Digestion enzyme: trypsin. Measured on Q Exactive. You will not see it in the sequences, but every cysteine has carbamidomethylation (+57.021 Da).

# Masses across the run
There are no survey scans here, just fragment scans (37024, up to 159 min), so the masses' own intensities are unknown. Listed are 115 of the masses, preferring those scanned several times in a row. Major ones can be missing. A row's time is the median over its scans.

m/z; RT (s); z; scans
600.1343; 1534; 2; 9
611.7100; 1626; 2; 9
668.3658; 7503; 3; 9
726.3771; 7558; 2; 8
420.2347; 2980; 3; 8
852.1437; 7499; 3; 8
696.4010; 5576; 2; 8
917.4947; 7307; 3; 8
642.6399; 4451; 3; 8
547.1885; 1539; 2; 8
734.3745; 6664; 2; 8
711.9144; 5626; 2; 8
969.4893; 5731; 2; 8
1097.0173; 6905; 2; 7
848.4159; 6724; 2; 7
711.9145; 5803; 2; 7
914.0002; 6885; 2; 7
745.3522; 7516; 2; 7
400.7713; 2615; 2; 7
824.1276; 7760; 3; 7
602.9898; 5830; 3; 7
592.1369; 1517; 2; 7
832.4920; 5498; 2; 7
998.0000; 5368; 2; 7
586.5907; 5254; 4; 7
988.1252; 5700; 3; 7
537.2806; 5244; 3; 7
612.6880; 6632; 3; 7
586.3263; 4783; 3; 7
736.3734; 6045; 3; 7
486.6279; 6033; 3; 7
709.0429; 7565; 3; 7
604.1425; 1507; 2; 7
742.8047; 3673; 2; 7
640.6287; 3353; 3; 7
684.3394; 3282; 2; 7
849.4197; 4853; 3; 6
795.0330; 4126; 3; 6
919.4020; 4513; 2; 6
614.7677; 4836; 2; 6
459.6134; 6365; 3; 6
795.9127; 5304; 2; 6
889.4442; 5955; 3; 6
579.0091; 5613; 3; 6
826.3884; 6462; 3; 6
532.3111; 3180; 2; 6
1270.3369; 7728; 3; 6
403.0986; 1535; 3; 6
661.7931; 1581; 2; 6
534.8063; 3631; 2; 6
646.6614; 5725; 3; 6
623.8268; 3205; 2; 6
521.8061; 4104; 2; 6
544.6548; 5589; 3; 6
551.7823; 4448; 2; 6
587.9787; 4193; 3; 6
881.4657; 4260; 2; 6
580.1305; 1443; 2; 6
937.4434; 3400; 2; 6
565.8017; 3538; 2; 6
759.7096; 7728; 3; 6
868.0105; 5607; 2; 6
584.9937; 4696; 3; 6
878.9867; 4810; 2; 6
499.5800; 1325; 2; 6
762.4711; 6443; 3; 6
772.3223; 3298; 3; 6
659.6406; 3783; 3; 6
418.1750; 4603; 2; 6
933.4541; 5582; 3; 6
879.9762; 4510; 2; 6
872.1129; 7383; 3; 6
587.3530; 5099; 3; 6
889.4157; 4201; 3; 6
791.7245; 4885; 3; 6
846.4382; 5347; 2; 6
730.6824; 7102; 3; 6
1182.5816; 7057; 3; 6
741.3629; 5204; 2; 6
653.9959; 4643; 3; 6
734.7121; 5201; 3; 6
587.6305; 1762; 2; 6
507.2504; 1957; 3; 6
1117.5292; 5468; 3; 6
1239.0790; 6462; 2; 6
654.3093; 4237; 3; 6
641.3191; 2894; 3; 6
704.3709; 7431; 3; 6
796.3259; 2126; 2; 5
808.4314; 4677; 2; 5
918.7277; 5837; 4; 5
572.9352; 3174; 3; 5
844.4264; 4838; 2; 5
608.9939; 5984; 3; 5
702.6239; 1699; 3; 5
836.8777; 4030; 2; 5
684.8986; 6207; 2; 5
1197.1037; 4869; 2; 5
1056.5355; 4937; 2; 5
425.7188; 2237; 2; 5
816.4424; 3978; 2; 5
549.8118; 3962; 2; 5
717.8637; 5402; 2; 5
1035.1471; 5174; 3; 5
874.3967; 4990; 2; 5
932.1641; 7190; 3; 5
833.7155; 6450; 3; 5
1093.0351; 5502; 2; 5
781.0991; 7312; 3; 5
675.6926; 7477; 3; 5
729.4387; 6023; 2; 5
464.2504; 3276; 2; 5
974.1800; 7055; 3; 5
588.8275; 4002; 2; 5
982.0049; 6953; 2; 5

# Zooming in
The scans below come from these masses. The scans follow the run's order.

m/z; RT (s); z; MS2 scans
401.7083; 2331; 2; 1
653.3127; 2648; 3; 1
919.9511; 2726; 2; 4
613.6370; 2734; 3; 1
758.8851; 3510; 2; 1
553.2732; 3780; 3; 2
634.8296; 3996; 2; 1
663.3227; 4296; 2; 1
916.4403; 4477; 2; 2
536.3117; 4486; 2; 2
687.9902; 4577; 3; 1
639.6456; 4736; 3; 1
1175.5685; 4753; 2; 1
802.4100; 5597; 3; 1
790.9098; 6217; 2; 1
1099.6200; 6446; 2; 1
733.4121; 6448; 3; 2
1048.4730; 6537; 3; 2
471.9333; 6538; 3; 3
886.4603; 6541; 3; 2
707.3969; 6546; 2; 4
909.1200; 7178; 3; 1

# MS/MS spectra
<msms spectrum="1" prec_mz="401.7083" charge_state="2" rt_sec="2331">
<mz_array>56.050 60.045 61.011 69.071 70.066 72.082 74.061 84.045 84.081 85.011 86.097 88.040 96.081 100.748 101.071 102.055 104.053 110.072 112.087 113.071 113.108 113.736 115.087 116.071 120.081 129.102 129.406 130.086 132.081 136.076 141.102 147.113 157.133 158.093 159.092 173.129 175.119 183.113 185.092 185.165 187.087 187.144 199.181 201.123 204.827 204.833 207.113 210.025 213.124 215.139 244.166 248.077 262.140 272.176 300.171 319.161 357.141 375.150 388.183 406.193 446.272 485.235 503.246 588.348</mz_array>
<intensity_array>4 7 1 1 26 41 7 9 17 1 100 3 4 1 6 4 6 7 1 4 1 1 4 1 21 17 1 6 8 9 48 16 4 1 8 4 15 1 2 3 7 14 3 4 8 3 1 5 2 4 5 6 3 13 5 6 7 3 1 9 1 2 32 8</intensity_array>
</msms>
Explained peaks: y1 +K (147.113) | y2 +D (262.140) | y3 +G (319.161) | y4 +S (406.193) | y5 +P (503.246) | b2 +IW (300.171) | y1-H2O (129.102) | y1-NH3 (130.086) | y4-H2O (388.183) | y5-H2O (485.235) | a2 (272.176) | internal-PSGD (357.141) | immonium S (60.045) | immonium P (70.066) | immonium K-NH3 (84.081) | immonium L/I (86.097) | immonium D (88.040) | immonium W (159.092)
Top candidate: IWPSGDK
P(correct): 98%

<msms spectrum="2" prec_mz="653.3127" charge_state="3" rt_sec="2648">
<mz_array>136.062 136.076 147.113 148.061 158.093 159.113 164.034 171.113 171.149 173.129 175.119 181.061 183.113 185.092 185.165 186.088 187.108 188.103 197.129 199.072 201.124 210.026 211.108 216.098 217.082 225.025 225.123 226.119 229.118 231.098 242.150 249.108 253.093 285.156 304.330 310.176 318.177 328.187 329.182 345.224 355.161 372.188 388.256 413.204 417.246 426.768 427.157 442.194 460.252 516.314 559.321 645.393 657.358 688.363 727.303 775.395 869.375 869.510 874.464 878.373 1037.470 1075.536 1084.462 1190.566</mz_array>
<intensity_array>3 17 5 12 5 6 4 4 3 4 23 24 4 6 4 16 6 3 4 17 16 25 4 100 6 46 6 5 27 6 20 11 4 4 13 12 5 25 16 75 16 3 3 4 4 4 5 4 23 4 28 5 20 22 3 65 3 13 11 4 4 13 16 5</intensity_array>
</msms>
Explained peaks: y1 +R (175.119) | y3 +GL (345.224) | y4 +D (460.252) | y5 +V (559.321) | y6 +E (688.363) | y7 +S (775.395) | y8 +V (874.464) | y10 +SN (1075.536) | y11 +D (1190.566) | b2 +SQ (216.098) | b3 +L (329.182) | b10 (1084.462) | y1-NH3 (158.093) | b2-NH3 (199.072) | a2 (188.103) | internal-VS-CO (159.113) | internal-GL (171.113) | internal-VS (187.108) | internal-EV-CO (201.124) | internal-EV-H2O (211.108) | internal-SE (217.082) | internal-EV (229.118) | internal-QL (242.150) | internal-HD (253.093) | internal-SSHD (427.157)
Top candidate: SQLQSSHDSNVSEVDGLR
P(correct): 99%

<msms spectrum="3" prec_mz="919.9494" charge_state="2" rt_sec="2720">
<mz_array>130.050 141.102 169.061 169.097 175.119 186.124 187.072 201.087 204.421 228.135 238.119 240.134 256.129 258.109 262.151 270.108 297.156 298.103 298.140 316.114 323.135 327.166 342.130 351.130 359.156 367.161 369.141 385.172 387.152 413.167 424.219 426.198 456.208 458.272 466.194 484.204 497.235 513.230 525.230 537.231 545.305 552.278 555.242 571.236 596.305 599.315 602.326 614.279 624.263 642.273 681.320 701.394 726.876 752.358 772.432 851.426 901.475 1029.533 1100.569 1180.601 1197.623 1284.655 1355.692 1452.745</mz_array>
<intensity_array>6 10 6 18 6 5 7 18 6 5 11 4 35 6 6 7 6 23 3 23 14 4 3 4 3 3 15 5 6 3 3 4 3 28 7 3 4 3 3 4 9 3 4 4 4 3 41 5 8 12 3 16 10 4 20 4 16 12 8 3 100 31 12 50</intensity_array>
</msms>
Explained peaks: y1 +R (175.119) | y2 +S (262.151) | y4 +PV (458.272) | y5 +S (545.305) | y6 +G (602.326) | y7 +V (701.394) | y8 +A (772.432) | y9 +E (901.475) | y10 +Q (1029.533) | y11 +A (1100.569) | y12 +P (1197.623) | y12 2+ (599.315) | y13 +S (1284.655) | y14 +A (1355.692) | y15 +P (1452.745) | y15 2+ (726.876) | b2 +EG (187.072) | b3 +E (316.114) | b4 +A (387.152) | b5 +P (484.204) | b6 +A (555.242) | b7 +S (642.273) | y12-NH3 (1180.601) | b2-H2O (169.061) | b3-H2O (298.103) | b4-H2O (369.141) | b5-H2O (466.194) | b6-H2O (537.231) | b7-H2O (624.263) | a4 (359.156) | a5 (456.208) | a7 (614.279) | internal-AP-CO (141.102) | internal-AP (169.097) | internal-EA (201.087) | internal-AVG (228.135) | internal-PAS-H2O (238.119) | internal-APA (240.134) | internal-PAS (256.129) | internal-QE (258.109) | internal-PAQ (297.156) | internal-EAP (298.140) | internal-APAS (327.166) | internal-PASPA (424.219) | internal-PAQE (426.198) | internal-PAQEA (497.235) | internal-PASPAQ (552.278) | internal-PAQEAV (596.305)
Top candidate: EGEAPASPAQEAVGSPVSR
P(correct): 99%

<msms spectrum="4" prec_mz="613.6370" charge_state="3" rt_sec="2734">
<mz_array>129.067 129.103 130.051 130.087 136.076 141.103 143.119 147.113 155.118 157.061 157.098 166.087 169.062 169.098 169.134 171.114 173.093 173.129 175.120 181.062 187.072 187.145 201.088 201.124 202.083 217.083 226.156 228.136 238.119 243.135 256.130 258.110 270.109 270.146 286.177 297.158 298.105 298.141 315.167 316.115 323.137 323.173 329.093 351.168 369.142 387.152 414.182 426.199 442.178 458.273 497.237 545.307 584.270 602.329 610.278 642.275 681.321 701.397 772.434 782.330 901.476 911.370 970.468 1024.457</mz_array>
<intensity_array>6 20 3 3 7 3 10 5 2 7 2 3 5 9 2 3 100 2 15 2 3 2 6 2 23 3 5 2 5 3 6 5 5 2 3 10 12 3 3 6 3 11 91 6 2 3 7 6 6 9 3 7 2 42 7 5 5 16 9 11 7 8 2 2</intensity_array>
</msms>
The same neutral mass as scan 3, at another charge and at about the same time. The peaks in common include scan 3's b7, y1, y4, y5, y6, y7, y8 and y9.
Explained peaks: y1 +R (175.120) | y4 +PVS (458.273) | y5 +S (545.307) | y6 +G (602.329) | y7 +V (701.397) | y8 +A (772.434) | y9 +E (901.476) | b2 +EG (187.072) | b3 +E (316.115) | b4 +A (387.152) | b7 +PAS (642.275) | b2-H2O (169.062) | b3-H2O (298.105) | b4-H2O (369.142) | internal-AVG (228.136) | internal-PAS-H2O (238.119) | internal-PAS (256.130) | internal-GEA (258.110) | internal-PAQ (297.158) | internal-EAP (298.141) | internal-AVGS (315.167) | internal-PAQE (426.199) | internal-PAQEA (497.237)
Top candidate: EGEAPASPAQEAVGSPVSR
P(correct): 99%

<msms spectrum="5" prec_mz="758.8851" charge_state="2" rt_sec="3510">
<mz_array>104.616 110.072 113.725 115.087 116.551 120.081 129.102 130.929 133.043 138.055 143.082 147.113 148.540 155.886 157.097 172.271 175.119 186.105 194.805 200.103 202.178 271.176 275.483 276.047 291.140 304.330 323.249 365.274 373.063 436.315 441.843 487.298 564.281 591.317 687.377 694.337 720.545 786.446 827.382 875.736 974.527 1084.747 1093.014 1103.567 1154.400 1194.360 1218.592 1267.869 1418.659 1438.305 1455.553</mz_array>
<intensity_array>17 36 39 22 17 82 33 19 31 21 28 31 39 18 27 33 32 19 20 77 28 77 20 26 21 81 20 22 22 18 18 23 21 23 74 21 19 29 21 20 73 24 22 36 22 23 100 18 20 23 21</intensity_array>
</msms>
Explained peaks: y1 +R (175.119) | y4 +QLA (487.298) | y6 +AE (687.377) | y7 +V (786.446) | y9 +ST (974.527) | y10 +E (1103.567) | y11 +D (1218.592) | b2 +AA (143.082) | b3 +G (200.103) | a2 (115.087)
Top candidate: AAGVDESTVAEQLAR
P(correct): 99%

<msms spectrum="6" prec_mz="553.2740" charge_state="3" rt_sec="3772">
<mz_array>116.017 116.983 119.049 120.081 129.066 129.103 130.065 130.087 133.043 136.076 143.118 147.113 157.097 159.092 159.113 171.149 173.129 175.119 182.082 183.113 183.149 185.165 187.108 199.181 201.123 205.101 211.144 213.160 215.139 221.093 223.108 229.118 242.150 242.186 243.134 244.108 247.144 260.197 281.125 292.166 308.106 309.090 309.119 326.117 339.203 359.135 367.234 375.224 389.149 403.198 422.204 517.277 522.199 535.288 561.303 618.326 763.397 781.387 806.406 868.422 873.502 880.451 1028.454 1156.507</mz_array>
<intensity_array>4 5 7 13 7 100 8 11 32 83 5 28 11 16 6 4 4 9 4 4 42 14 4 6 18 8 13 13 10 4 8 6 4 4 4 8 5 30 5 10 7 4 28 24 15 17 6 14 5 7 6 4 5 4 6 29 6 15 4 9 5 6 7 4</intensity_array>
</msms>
Explained peaks: y1 +K (147.113) | y2 +L (260.197) | y3 +D (375.224) | y4 +W (561.303) | y5 +G (618.326) | y6 +Y (781.387) | y7 +S (868.422) | y8 +C (1028.454) | y9 +Q (1156.507) | b2 +YK (292.166) | y1-H2O (129.103) | y1-NH3 (130.087) | y2-H2O (242.186) | internal-PIQ (339.203) | internal-GWD (359.135) | internal-YGWD (522.199) | immonium C(cam) (133.043) | immonium Y (136.076) | immonium W (159.092)
Top candidate: YKPIQCSYGWDLK
P(correct): 99%

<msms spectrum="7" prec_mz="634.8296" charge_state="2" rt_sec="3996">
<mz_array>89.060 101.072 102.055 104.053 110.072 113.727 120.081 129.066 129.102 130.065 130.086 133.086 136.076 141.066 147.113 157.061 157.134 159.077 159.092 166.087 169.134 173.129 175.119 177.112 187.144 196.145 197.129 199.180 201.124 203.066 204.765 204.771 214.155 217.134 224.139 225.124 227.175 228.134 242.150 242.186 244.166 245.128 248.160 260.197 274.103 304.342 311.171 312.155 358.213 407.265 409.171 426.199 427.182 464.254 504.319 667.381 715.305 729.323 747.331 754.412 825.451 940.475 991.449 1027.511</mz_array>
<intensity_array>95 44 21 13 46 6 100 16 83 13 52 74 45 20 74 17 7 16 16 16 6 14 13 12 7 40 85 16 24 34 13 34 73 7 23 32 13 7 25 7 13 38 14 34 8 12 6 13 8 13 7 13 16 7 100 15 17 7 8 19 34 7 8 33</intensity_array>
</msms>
Explained peaks: y1 +K (147.113) | y2 +I (260.197) | y3 +F (407.265) | y4 +P (504.319) | y5 +Y (667.381) | y6 +S (754.412) | y7 +A (825.451) | y8 +D (940.475) | y9 +S (1027.511) | b2 +QL (242.150) | y1-H2O (129.102) | y1-NH3 (130.086) | y2-H2O (242.186) | b2-H2O (224.139) | b2-NH3 (225.124) | b3-H2O (311.171) | b3-NH3 (312.155) | b4-H2O (426.199) | b4-NH3 (427.182) | b7-H2O (747.331) | b9-H2O (991.449) | a1 (101.072) | a2 (214.155) | internal-AS-H2O (141.066) | internal-AS (159.077) | internal-LS-CO (173.129) | internal-LS (201.124) | internal-SD (203.066) | internal-PF-CO (217.134) | internal-PF (245.128) | internal-SDA (274.103) | internal-PFI (358.213) | immonium F (120.081) | immonium Y (136.076)
Top candidate: QLSDASYPFIK
P(correct): 50%
Next best: QLSDASYPFLK 50%
Leucine and isoleucine cannot be told apart here.

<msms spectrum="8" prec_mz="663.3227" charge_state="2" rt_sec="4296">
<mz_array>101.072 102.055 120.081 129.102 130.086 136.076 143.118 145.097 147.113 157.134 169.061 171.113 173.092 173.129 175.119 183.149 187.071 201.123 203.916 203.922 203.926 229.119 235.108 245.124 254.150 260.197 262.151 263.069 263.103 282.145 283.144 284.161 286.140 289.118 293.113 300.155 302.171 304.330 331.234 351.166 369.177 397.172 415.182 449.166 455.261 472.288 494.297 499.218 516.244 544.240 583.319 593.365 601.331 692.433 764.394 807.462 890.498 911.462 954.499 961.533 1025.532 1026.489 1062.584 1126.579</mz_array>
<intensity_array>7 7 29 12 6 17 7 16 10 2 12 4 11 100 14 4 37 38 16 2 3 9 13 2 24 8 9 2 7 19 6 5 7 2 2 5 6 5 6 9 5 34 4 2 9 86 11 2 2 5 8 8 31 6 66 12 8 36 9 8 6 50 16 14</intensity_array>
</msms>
Explained peaks: y1 +R (175.119) | y2 +S (262.151) | y4 +PI (472.288) | y5 +E (601.331) | y6 +Y (764.394) | y7 +F (911.462) | y8 +D (1026.489) | b2 +EG (187.071) | b3 +I (300.155) | b4 +D (415.182) | y2-NH3 (245.124) | y4-NH3 (455.261) | y5-H2O (583.319) | b2-H2O (169.061) | b3-H2O (282.145) | b4-H2O (397.172) | b5-H2O (544.240) | a1 (102.055) | internal-GI-CO (143.118) | internal-GI (171.113) | internal-IS-CO (173.129) | internal-IS (201.123) | internal-ID (229.119) | internal-DF-CO (235.108) | internal-DF (263.103) | internal-GID (286.140) | internal-YE (293.113) | immonium F (120.081) | immonium Y (136.076)
Top candidate: EGIDFYEPISR
P(correct): 99%

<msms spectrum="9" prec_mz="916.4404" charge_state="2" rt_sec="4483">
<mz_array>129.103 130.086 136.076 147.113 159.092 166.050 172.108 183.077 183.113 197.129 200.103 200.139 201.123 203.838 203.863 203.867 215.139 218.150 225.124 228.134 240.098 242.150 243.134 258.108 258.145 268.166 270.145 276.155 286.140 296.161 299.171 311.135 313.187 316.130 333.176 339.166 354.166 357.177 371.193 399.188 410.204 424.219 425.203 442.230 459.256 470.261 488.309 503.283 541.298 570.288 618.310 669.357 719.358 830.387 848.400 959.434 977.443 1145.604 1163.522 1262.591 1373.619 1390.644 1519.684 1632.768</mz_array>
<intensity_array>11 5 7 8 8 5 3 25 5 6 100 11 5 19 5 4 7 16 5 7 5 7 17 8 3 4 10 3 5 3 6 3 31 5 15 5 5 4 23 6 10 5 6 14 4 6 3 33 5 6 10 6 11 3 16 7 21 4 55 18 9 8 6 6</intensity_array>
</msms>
Explained peaks: y1 +K (147.113) | y2 +A (218.150) | y3 +D (333.176) | y5 +GL (503.283) | y6 +D (618.310) | y7 +T (719.358) | y8 +E (848.400) | y9 +E (977.443) | y10 +W (1163.522) | y11 +V (1262.591) | y12 +Q (1390.644) | y13 +E (1519.684) | y14 +L (1632.768) | b2 +AQ (200.103) | b3 +L (313.187) | b4 +E (442.230) | b5 +Q (570.288) | b6 +V (669.357) | y1-H2O (129.103) | y1-NH3 (130.086) | y2-H2O (200.139) | y2-NH3 (201.123) | y8-H2O (830.387) | y9-H2O (959.434) | y12-NH3 (1373.619) | b2-NH3 (183.077) | b3-NH3 (296.161) | b4-H2O (424.219) | b4-NH3 (425.203) | a2 (172.108) | internal-LE-CO (215.139) | internal-LE-H2O (225.124) | internal-QV (228.134) | internal-EQ-H2O (240.098) | internal-QL (242.150) | internal-LE (243.134) | internal-EQ (258.108) | internal-DGL (286.140) | internal-WE (316.130) | internal-EQV-H2O (339.166) | internal-EQV (357.177) | internal-QLE (371.193) | internal-LEQV (470.261) | immonium W (159.092)
Top candidate: AQLEQVWEETDGLDAK
P(correct): 99%

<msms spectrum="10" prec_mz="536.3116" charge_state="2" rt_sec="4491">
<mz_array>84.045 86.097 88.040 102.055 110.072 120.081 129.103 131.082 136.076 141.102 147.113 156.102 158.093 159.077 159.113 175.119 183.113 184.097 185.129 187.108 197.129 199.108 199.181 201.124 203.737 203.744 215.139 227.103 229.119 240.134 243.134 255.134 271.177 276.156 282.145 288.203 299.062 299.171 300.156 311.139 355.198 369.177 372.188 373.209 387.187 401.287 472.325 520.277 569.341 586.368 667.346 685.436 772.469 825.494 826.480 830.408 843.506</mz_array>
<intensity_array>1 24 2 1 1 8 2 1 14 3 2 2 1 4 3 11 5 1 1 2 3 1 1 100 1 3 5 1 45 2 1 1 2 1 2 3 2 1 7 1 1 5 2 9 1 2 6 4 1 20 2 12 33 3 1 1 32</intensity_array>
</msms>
Explained peaks: y1 +R (175.119) | y2 +L (288.203) | y3 +L (401.287) | y4 +A (472.325) | y5 +N (586.368) | y6 +V (685.436) | y7 +S (772.469) | y8 +A (843.506) | b2 +DL (229.119) | b3 +A (300.156) | b4 +S (387.187) | y1-NH3 (158.093) | y2-NH3 (271.177) | y5-NH3 (569.341) | y8-H2O (825.494) | y8-NH3 (826.480) | b3-H2O (282.145) | b4-H2O (369.177) | a1 (88.040) | a2 (201.124) | internal-AS-CO (131.082) | internal-AS (159.077) | internal-SV-CO (159.113) | internal-LA (185.129) | internal-SV (187.108) | internal-NAL (299.171) | internal-ASVN (372.188) | immonium L/I (86.097)
Top candidate: DLASVNALLR
P(correct): 99%

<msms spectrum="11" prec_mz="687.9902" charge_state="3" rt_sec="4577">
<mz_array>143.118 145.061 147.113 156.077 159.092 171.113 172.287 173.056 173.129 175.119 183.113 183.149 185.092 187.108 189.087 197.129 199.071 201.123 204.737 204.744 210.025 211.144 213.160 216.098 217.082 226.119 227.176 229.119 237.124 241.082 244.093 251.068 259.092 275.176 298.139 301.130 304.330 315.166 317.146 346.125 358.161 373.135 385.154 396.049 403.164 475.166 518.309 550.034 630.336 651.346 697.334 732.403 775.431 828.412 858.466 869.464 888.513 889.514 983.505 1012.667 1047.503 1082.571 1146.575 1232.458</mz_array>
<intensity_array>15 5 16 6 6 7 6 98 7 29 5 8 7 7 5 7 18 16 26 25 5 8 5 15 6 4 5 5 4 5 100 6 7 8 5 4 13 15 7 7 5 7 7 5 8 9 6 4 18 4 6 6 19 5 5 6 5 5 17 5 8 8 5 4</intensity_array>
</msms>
Explained peaks: y1 +R (175.119) | y5 (697.334) | y8 +NHV (1047.503) | y9 +V (1146.575) | b2 +DG (173.056) | b3 +A (244.093) | y4-CH4SO (518.309) | y6-CH4SO (732.403) | y7-CH4SO (869.464) | y8-CH4SO (983.505) | y9-CH4SO (1082.571) | a2 (145.061) | a3 (216.098) | internal-GAVS (315.166) | internal-SEE (346.125) | internal-EEV (358.161) | internal-SEEE (475.166)
Top candidate: DGAVSEEEVVNHVDIFM[Oxidation]R
P(correct): 90%

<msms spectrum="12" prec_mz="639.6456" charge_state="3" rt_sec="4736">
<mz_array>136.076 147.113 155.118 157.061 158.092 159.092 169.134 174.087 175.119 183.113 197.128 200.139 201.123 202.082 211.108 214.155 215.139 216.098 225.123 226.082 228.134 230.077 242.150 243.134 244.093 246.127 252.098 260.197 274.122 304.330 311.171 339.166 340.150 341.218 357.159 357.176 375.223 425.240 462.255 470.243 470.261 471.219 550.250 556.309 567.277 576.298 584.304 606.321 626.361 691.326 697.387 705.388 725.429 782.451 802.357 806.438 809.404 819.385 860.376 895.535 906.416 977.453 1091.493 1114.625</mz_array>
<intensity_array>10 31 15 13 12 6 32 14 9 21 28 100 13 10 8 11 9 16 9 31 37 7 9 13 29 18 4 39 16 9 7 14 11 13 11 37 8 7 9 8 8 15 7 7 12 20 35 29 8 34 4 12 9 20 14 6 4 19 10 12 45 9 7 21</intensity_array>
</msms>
Explained peaks: y1 +K (147.113) | y2 +L (260.197) | y3 +D (375.223) | y4 +S (462.255) | y5 +N (576.298) | y6 +D (691.326) | y7 +Q (819.385) | y8 +S (906.416) | y9 +A (977.453) | y10 +N (1091.493) | b2 +NL (228.134) | b3 +E (357.176) | b4 +N (471.219) | b5 +L (584.304) | b6 +L (697.387) | y7-NH3 (802.357) | b2-NH3 (211.108) | b3-H2O (339.166) | b3-NH3 (340.150) | b5-NH3 (567.277) | b7-NH3 (809.404) | a2 (200.139) | a5 (556.309) | internal-NS-CO (174.087) | internal-NS (202.082) | internal-LE-CO (215.139) | internal-SQ (216.098) | internal-LE-H2O (225.123) | internal-EN-H2O (226.082) | internal-DN (230.077) | internal-LE (243.134) | internal-EN (244.093) | internal-NLL (341.218) | internal-LENL (470.261)
Top candidate: NLENLLENASQDNSDLK
P(correct): 99%

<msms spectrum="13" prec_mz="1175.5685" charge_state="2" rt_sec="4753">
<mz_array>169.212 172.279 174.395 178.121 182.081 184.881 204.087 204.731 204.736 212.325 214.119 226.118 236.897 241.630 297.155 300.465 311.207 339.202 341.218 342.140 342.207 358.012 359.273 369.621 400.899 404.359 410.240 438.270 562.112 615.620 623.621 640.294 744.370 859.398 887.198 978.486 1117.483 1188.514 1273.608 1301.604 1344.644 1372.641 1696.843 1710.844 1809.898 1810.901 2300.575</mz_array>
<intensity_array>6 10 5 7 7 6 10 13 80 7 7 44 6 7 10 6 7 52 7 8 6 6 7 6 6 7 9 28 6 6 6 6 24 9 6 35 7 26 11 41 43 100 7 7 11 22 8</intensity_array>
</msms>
Explained peaks: y1 +Y (182.081) | y6 (640.294) | y9 +PQI (978.486) | b6 (744.370) | b7 +D (859.398) | b9 +EE (1117.483) | b10 +A (1188.514) | b11 +L (1301.604) | b12 +A (1372.641) | b15 +PQI (1710.844) | b16 +V (1809.898) | a11 (1273.608) | a12 (1344.644) | internal-APQ (297.155) | internal-PQI (339.202) | internal-QIV (341.218) | internal-LAPQ (410.240) | internal-PQIV (438.270) | b16 iso1 (1810.901)
Top candidate: MRELVDDEEALAPQIVNGSTY
P(correct): 90%

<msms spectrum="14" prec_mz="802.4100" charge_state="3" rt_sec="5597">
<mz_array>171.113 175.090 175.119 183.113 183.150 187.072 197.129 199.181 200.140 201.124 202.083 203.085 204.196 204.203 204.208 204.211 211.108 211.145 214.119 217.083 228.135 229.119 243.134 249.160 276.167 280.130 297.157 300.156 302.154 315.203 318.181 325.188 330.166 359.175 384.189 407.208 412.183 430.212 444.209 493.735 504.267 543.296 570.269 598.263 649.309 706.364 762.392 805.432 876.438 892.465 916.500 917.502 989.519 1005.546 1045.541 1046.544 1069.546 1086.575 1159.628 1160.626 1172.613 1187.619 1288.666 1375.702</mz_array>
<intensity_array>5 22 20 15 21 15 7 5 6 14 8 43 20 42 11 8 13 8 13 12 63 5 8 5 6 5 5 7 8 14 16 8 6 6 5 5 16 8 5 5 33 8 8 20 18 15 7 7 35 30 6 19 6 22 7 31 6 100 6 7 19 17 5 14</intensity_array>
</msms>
Explained peaks: y1 +R (175.119) | y2 +T (276.167) | y3 +M (407.208) | y5 +NQ (649.309) | y6 +I (762.392) | y7 +N (876.438) | y8 +L (989.519) | y9 +P (1086.575) | y10 +T (1187.619) | b2 +AM (203.085) | b3 +V (302.154) | b4 +Q (430.212) | b5 +I (543.296) | a2 (175.090) | internal-IGE (300.156) | internal-PLN (325.188) | internal-ELS (330.166) | internal-MVQ (359.175)
Top candidate: AMVQIGELSASMTPLNINQMTR
P(correct): 90%
Apparently also in the isolation window: LNSELEDALIDLEK/2 at m/z 801.42, with b2 (228.135) | b4 (444.209) | y4 (504.267) | y8 (916.500) | y9 (1045.541)

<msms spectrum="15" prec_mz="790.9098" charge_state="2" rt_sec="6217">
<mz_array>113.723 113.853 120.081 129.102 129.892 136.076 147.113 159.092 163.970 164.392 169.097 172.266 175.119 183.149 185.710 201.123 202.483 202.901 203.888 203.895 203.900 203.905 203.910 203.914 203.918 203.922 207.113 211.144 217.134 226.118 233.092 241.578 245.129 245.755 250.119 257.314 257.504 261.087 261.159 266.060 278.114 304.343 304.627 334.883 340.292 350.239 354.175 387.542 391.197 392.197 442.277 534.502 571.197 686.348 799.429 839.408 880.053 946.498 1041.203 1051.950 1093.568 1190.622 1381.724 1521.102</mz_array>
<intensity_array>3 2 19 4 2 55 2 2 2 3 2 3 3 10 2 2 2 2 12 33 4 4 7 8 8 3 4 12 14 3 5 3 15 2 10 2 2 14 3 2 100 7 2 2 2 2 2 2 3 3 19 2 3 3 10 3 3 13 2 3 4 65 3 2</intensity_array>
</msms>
Explained peaks: y1 +R (175.119) | y4 +LGP (442.277) | y6 +ED (686.348) | y7 +L (799.429) | y8 +F (946.498) | y9 +F (1093.568) | y10 +P (1190.622) | b2 +YN (278.114) | b3 +I (391.197) | b2-NH3 (261.087) | a2 (250.119) | internal-IP-CO (183.149) | internal-IP (211.144) | internal-PF-CO (217.134) | internal-PF (245.129) | internal-FL (261.159) | internal-PFF (392.197) | immonium F (120.081) | immonium Y (136.076)
Top candidate: YNIPFFLEDLGPR
P(correct): 99%

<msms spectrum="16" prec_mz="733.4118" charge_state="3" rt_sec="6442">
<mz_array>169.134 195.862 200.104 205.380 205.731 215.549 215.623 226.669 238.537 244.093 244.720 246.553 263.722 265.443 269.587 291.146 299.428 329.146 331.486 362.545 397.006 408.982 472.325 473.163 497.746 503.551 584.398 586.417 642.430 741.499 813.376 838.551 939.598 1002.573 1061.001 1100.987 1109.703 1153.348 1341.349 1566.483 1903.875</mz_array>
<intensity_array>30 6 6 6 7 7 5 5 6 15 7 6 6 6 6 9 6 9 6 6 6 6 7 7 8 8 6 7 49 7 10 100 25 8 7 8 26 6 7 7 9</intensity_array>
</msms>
Explained peaks: y4 (472.325) | y6 +GI (642.430) | y7 +V (741.499) | y8 +P (838.551) | y9 +T (939.598) | y11 +GL (1109.703) | b2 +DQ (244.093) | b4 +DN (473.163) | b7 +VQL (813.376) | internal-DNV (329.146)
Top candidate: DQDNVQLYLGLTPVGIAIIR
P(correct): 90%

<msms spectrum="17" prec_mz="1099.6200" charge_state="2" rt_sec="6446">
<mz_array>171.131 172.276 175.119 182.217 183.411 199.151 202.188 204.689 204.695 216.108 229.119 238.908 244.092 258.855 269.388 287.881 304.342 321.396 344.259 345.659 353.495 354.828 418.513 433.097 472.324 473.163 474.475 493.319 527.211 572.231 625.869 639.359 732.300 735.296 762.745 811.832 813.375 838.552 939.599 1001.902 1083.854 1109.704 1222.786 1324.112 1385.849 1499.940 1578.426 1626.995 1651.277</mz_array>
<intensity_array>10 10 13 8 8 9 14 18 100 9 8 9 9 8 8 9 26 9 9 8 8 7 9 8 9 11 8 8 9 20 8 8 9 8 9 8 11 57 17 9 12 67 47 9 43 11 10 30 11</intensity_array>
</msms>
The same neutral mass as scan 16, at another charge and at about the same time. Shared peaks include scan 16's b2, b4, b7, y4, y8, y9 and y11.
Explained peaks: y1 +R (175.119) | y4 +AII (472.324) | y8 (838.552) | y9 +T (939.599) | y11 +GL (1109.704) | y12 +L (1222.786) | y13 +Y (1385.849) | y15 +QL (1626.995) | b2 +DQ (244.092) | b4 +DN (473.163) | b5 +V (572.231) | b7 +QL (813.375)
Top candidate: DQDNVQLYLGLTPVGIAIIR
P(correct): 90%

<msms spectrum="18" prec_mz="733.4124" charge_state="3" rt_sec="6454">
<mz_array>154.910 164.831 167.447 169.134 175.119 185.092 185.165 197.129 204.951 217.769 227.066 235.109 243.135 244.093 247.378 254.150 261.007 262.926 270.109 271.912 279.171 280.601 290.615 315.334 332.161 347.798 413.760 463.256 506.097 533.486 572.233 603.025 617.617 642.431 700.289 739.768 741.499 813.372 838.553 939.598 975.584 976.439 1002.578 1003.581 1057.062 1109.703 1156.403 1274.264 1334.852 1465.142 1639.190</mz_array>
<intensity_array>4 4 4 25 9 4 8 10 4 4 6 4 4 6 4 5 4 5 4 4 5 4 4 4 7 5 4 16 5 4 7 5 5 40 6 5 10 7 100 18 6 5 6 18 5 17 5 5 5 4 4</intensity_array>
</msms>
Same precursor as scan 16 and at about the same time. The peaks in common include scan 16's b2, b7, y6, y7, y8, y9 and y11.
Explained peaks: y1 +R (175.119) | y6 (642.431) | y7 +V (741.499) | y8 +P (838.553) | y9 +T (939.598) | y11 +GL (1109.703) | b2 +DQ (244.093) | b5 +DNV (572.233) | b6 +Q (700.289) | b7 +L (813.372) | b8 +Y (976.439) | b2-NH3 (227.066) | internal-PV-CO (169.134) | internal-PV (197.129) | internal-PVG (254.150)
Top candidate: DQDNVQLYLGLTPVGIAIIR
P(correct): 99%

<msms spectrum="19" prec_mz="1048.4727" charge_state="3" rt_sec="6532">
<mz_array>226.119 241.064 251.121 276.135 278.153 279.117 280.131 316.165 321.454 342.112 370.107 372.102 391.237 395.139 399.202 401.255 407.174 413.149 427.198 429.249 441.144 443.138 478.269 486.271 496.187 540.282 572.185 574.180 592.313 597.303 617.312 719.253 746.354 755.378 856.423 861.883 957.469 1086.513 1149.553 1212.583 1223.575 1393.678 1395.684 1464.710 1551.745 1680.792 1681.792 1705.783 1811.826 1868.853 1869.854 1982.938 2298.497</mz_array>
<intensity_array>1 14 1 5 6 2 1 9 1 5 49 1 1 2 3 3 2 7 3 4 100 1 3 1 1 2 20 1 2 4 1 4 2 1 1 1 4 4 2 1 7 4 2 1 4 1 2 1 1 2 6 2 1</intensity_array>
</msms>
Explained peaks: -
Top candidate: unknown

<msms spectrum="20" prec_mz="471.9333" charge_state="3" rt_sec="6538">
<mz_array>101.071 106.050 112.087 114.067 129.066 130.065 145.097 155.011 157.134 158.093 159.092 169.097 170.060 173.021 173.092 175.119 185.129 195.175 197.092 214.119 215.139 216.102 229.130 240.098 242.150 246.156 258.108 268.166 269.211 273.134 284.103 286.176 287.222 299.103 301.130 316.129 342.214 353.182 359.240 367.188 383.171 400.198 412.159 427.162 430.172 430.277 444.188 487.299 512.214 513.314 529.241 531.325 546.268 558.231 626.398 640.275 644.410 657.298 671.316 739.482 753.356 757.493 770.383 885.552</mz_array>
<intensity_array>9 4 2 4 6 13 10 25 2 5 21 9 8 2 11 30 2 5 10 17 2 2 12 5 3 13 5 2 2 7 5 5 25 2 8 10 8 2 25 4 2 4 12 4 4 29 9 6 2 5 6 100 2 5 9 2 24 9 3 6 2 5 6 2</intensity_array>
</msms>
Explained peaks: y1 +R (175.119) | y2 +A (246.156) | y3 +I (359.240) | y4 +A (430.277) | y5 +T (531.325) | y6 +L (644.410) | y7 +L (757.493) | y8 +Q (885.552) | b2 +VN (214.119) | b3 +W (400.198) | b4 +E (529.241) | b5 +Q (657.298) | b6 +L (770.383) | y1-NH3 (158.093) | y2-NH3 (229.130) | y3-NH3 (342.214) | y5-H2O (513.314) | y6-H2O (626.398) | y7-H2O (739.482) | b2-NH3 (197.092) | b3-NH3 (383.171) | b4-NH3 (512.214) | b5-NH3 (640.275) | b6-NH3 (753.356) | internal-TA-CO (145.097) | internal-AI-CO (157.134) | internal-TA (173.092) | internal-AI (185.129) | internal-LT (215.139) | internal-EQ-H2O (240.098) | internal-QL (242.150) | internal-EQ (258.108) | internal-LTA-H2O (268.166) | internal-NW-CO (273.134) | internal-LTA (286.176) | internal-NW (301.130) | internal-WE (316.129) | internal-NWE-H2O (412.159) | internal-NWE (430.172) | internal-WEQ (444.188) | internal-NWEQ (558.231) | immonium Q (101.071) | immonium R-NH3 (112.087) | immonium W (159.092)
Top candidate: VNWEQLLTAIAR
P(correct): 99%

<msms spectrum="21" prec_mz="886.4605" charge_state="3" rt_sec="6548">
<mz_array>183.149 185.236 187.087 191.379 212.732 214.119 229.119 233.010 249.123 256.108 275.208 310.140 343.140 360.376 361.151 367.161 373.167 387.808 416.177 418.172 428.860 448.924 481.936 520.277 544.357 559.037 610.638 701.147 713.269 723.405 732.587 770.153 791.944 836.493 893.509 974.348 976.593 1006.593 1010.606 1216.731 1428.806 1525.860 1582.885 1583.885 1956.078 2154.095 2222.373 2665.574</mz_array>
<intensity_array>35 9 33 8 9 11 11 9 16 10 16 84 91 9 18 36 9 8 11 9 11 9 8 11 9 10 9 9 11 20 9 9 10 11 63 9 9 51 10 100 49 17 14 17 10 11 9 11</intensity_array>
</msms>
Explained peaks: y2 +KK (275.208) | y6 (723.405) | y7 +I (836.493) | y8 +G (893.509) | y9 +L (1006.593) | y11 +PI (1216.731) | y13 +PD (1428.806) | y14 +P (1525.860) | y15 +G (1582.885) | y15 2+ (791.944) | b3 +SSW (361.151) | b3-H2O (343.140) | internal-NV (214.119) | internal-DL (229.119) | internal-PPD (310.140) | internal-GPPD (367.161) | internal-WW (373.167) | internal-SNVD (416.177) | internal-PPDPI (520.277) | y15 iso1 (1583.885)
Top candidate: SSWWSNVDLGPPDPILGITEAFKK
P(correct): 90%

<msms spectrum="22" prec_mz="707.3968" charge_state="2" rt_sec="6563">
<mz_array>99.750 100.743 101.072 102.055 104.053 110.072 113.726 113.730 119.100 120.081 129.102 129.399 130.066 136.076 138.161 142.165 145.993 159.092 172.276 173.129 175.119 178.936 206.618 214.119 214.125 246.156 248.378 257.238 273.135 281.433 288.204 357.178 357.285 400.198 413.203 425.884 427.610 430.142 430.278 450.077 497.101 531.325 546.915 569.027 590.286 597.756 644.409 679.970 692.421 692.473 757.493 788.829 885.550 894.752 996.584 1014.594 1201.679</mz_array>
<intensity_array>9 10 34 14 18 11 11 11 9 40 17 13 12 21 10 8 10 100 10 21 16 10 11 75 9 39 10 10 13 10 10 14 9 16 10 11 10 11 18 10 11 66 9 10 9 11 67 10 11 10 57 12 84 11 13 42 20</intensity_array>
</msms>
Same neutral mass as scan 20, at another charge and at about the same time. The peaks in common include scan 20's b3, y1, y2, y4, y5, y6, y7 and y8.
Explained peaks: y1 +R (175.119) | y2 +A (246.156) | y4 +AI (430.278) | y5 +T (531.325) | y6 +L (644.409) | y7 +L (757.493) | y8 +Q (885.550) | y9 +E (1014.594) | b2 +VN (214.119) | b3 +W (400.198) | y9-H2O (996.584) | immonium Q (101.072) | immonium E (102.055) | immonium W (159.092)
Top candidate: VNWEQLLTAIAR
P(correct): 99%

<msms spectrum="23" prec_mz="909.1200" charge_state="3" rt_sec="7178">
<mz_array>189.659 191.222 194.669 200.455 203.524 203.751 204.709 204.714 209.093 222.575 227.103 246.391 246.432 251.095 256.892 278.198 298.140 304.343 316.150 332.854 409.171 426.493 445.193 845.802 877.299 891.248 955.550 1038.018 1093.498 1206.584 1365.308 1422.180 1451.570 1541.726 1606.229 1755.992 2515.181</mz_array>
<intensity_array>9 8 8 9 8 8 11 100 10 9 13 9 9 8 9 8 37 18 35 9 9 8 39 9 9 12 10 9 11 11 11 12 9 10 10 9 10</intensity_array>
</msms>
Explained peaks: -
Top candidate: unidentified

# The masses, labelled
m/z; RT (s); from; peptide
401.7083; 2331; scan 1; IWPSGDK
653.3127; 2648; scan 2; SQLQSSHDSNVSEVDGLR
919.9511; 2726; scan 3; EGEAPASPAQEAVGSPVSR
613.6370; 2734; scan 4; EGEAPASPAQEAVGSPVSR
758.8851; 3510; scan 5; AAGVDESTVAEQLAR
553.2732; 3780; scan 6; YKPIQCSYGWDLK
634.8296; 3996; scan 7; QLSDASYPFIK (I or L uncertain)
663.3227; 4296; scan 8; EGIDFYEPISR
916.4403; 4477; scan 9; AQLEQVWEETDGLDAK
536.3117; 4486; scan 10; DLASVNALLR
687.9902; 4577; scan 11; DGAVSEEEVVNHVDIFM[Oxidation]R
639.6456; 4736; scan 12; NLENLLENASQDNSDLK
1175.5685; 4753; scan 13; MRELVDDEEALAPQIVNGSTY
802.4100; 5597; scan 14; AMVQIGELSASMTPLNINQMTR
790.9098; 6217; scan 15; YNIPFFLEDLGPR
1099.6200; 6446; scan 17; DQDNVQLYLGLTPVGIAIIR
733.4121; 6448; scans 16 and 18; DQDNVQLYLGLTPVGIAIIR
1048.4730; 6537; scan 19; unknown
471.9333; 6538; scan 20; VNWEQLLTAIAR
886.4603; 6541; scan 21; SSWWSNVDLGPPDPILGITEAFKK
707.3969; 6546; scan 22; VNWEQLLTAIAR
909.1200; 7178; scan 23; unknown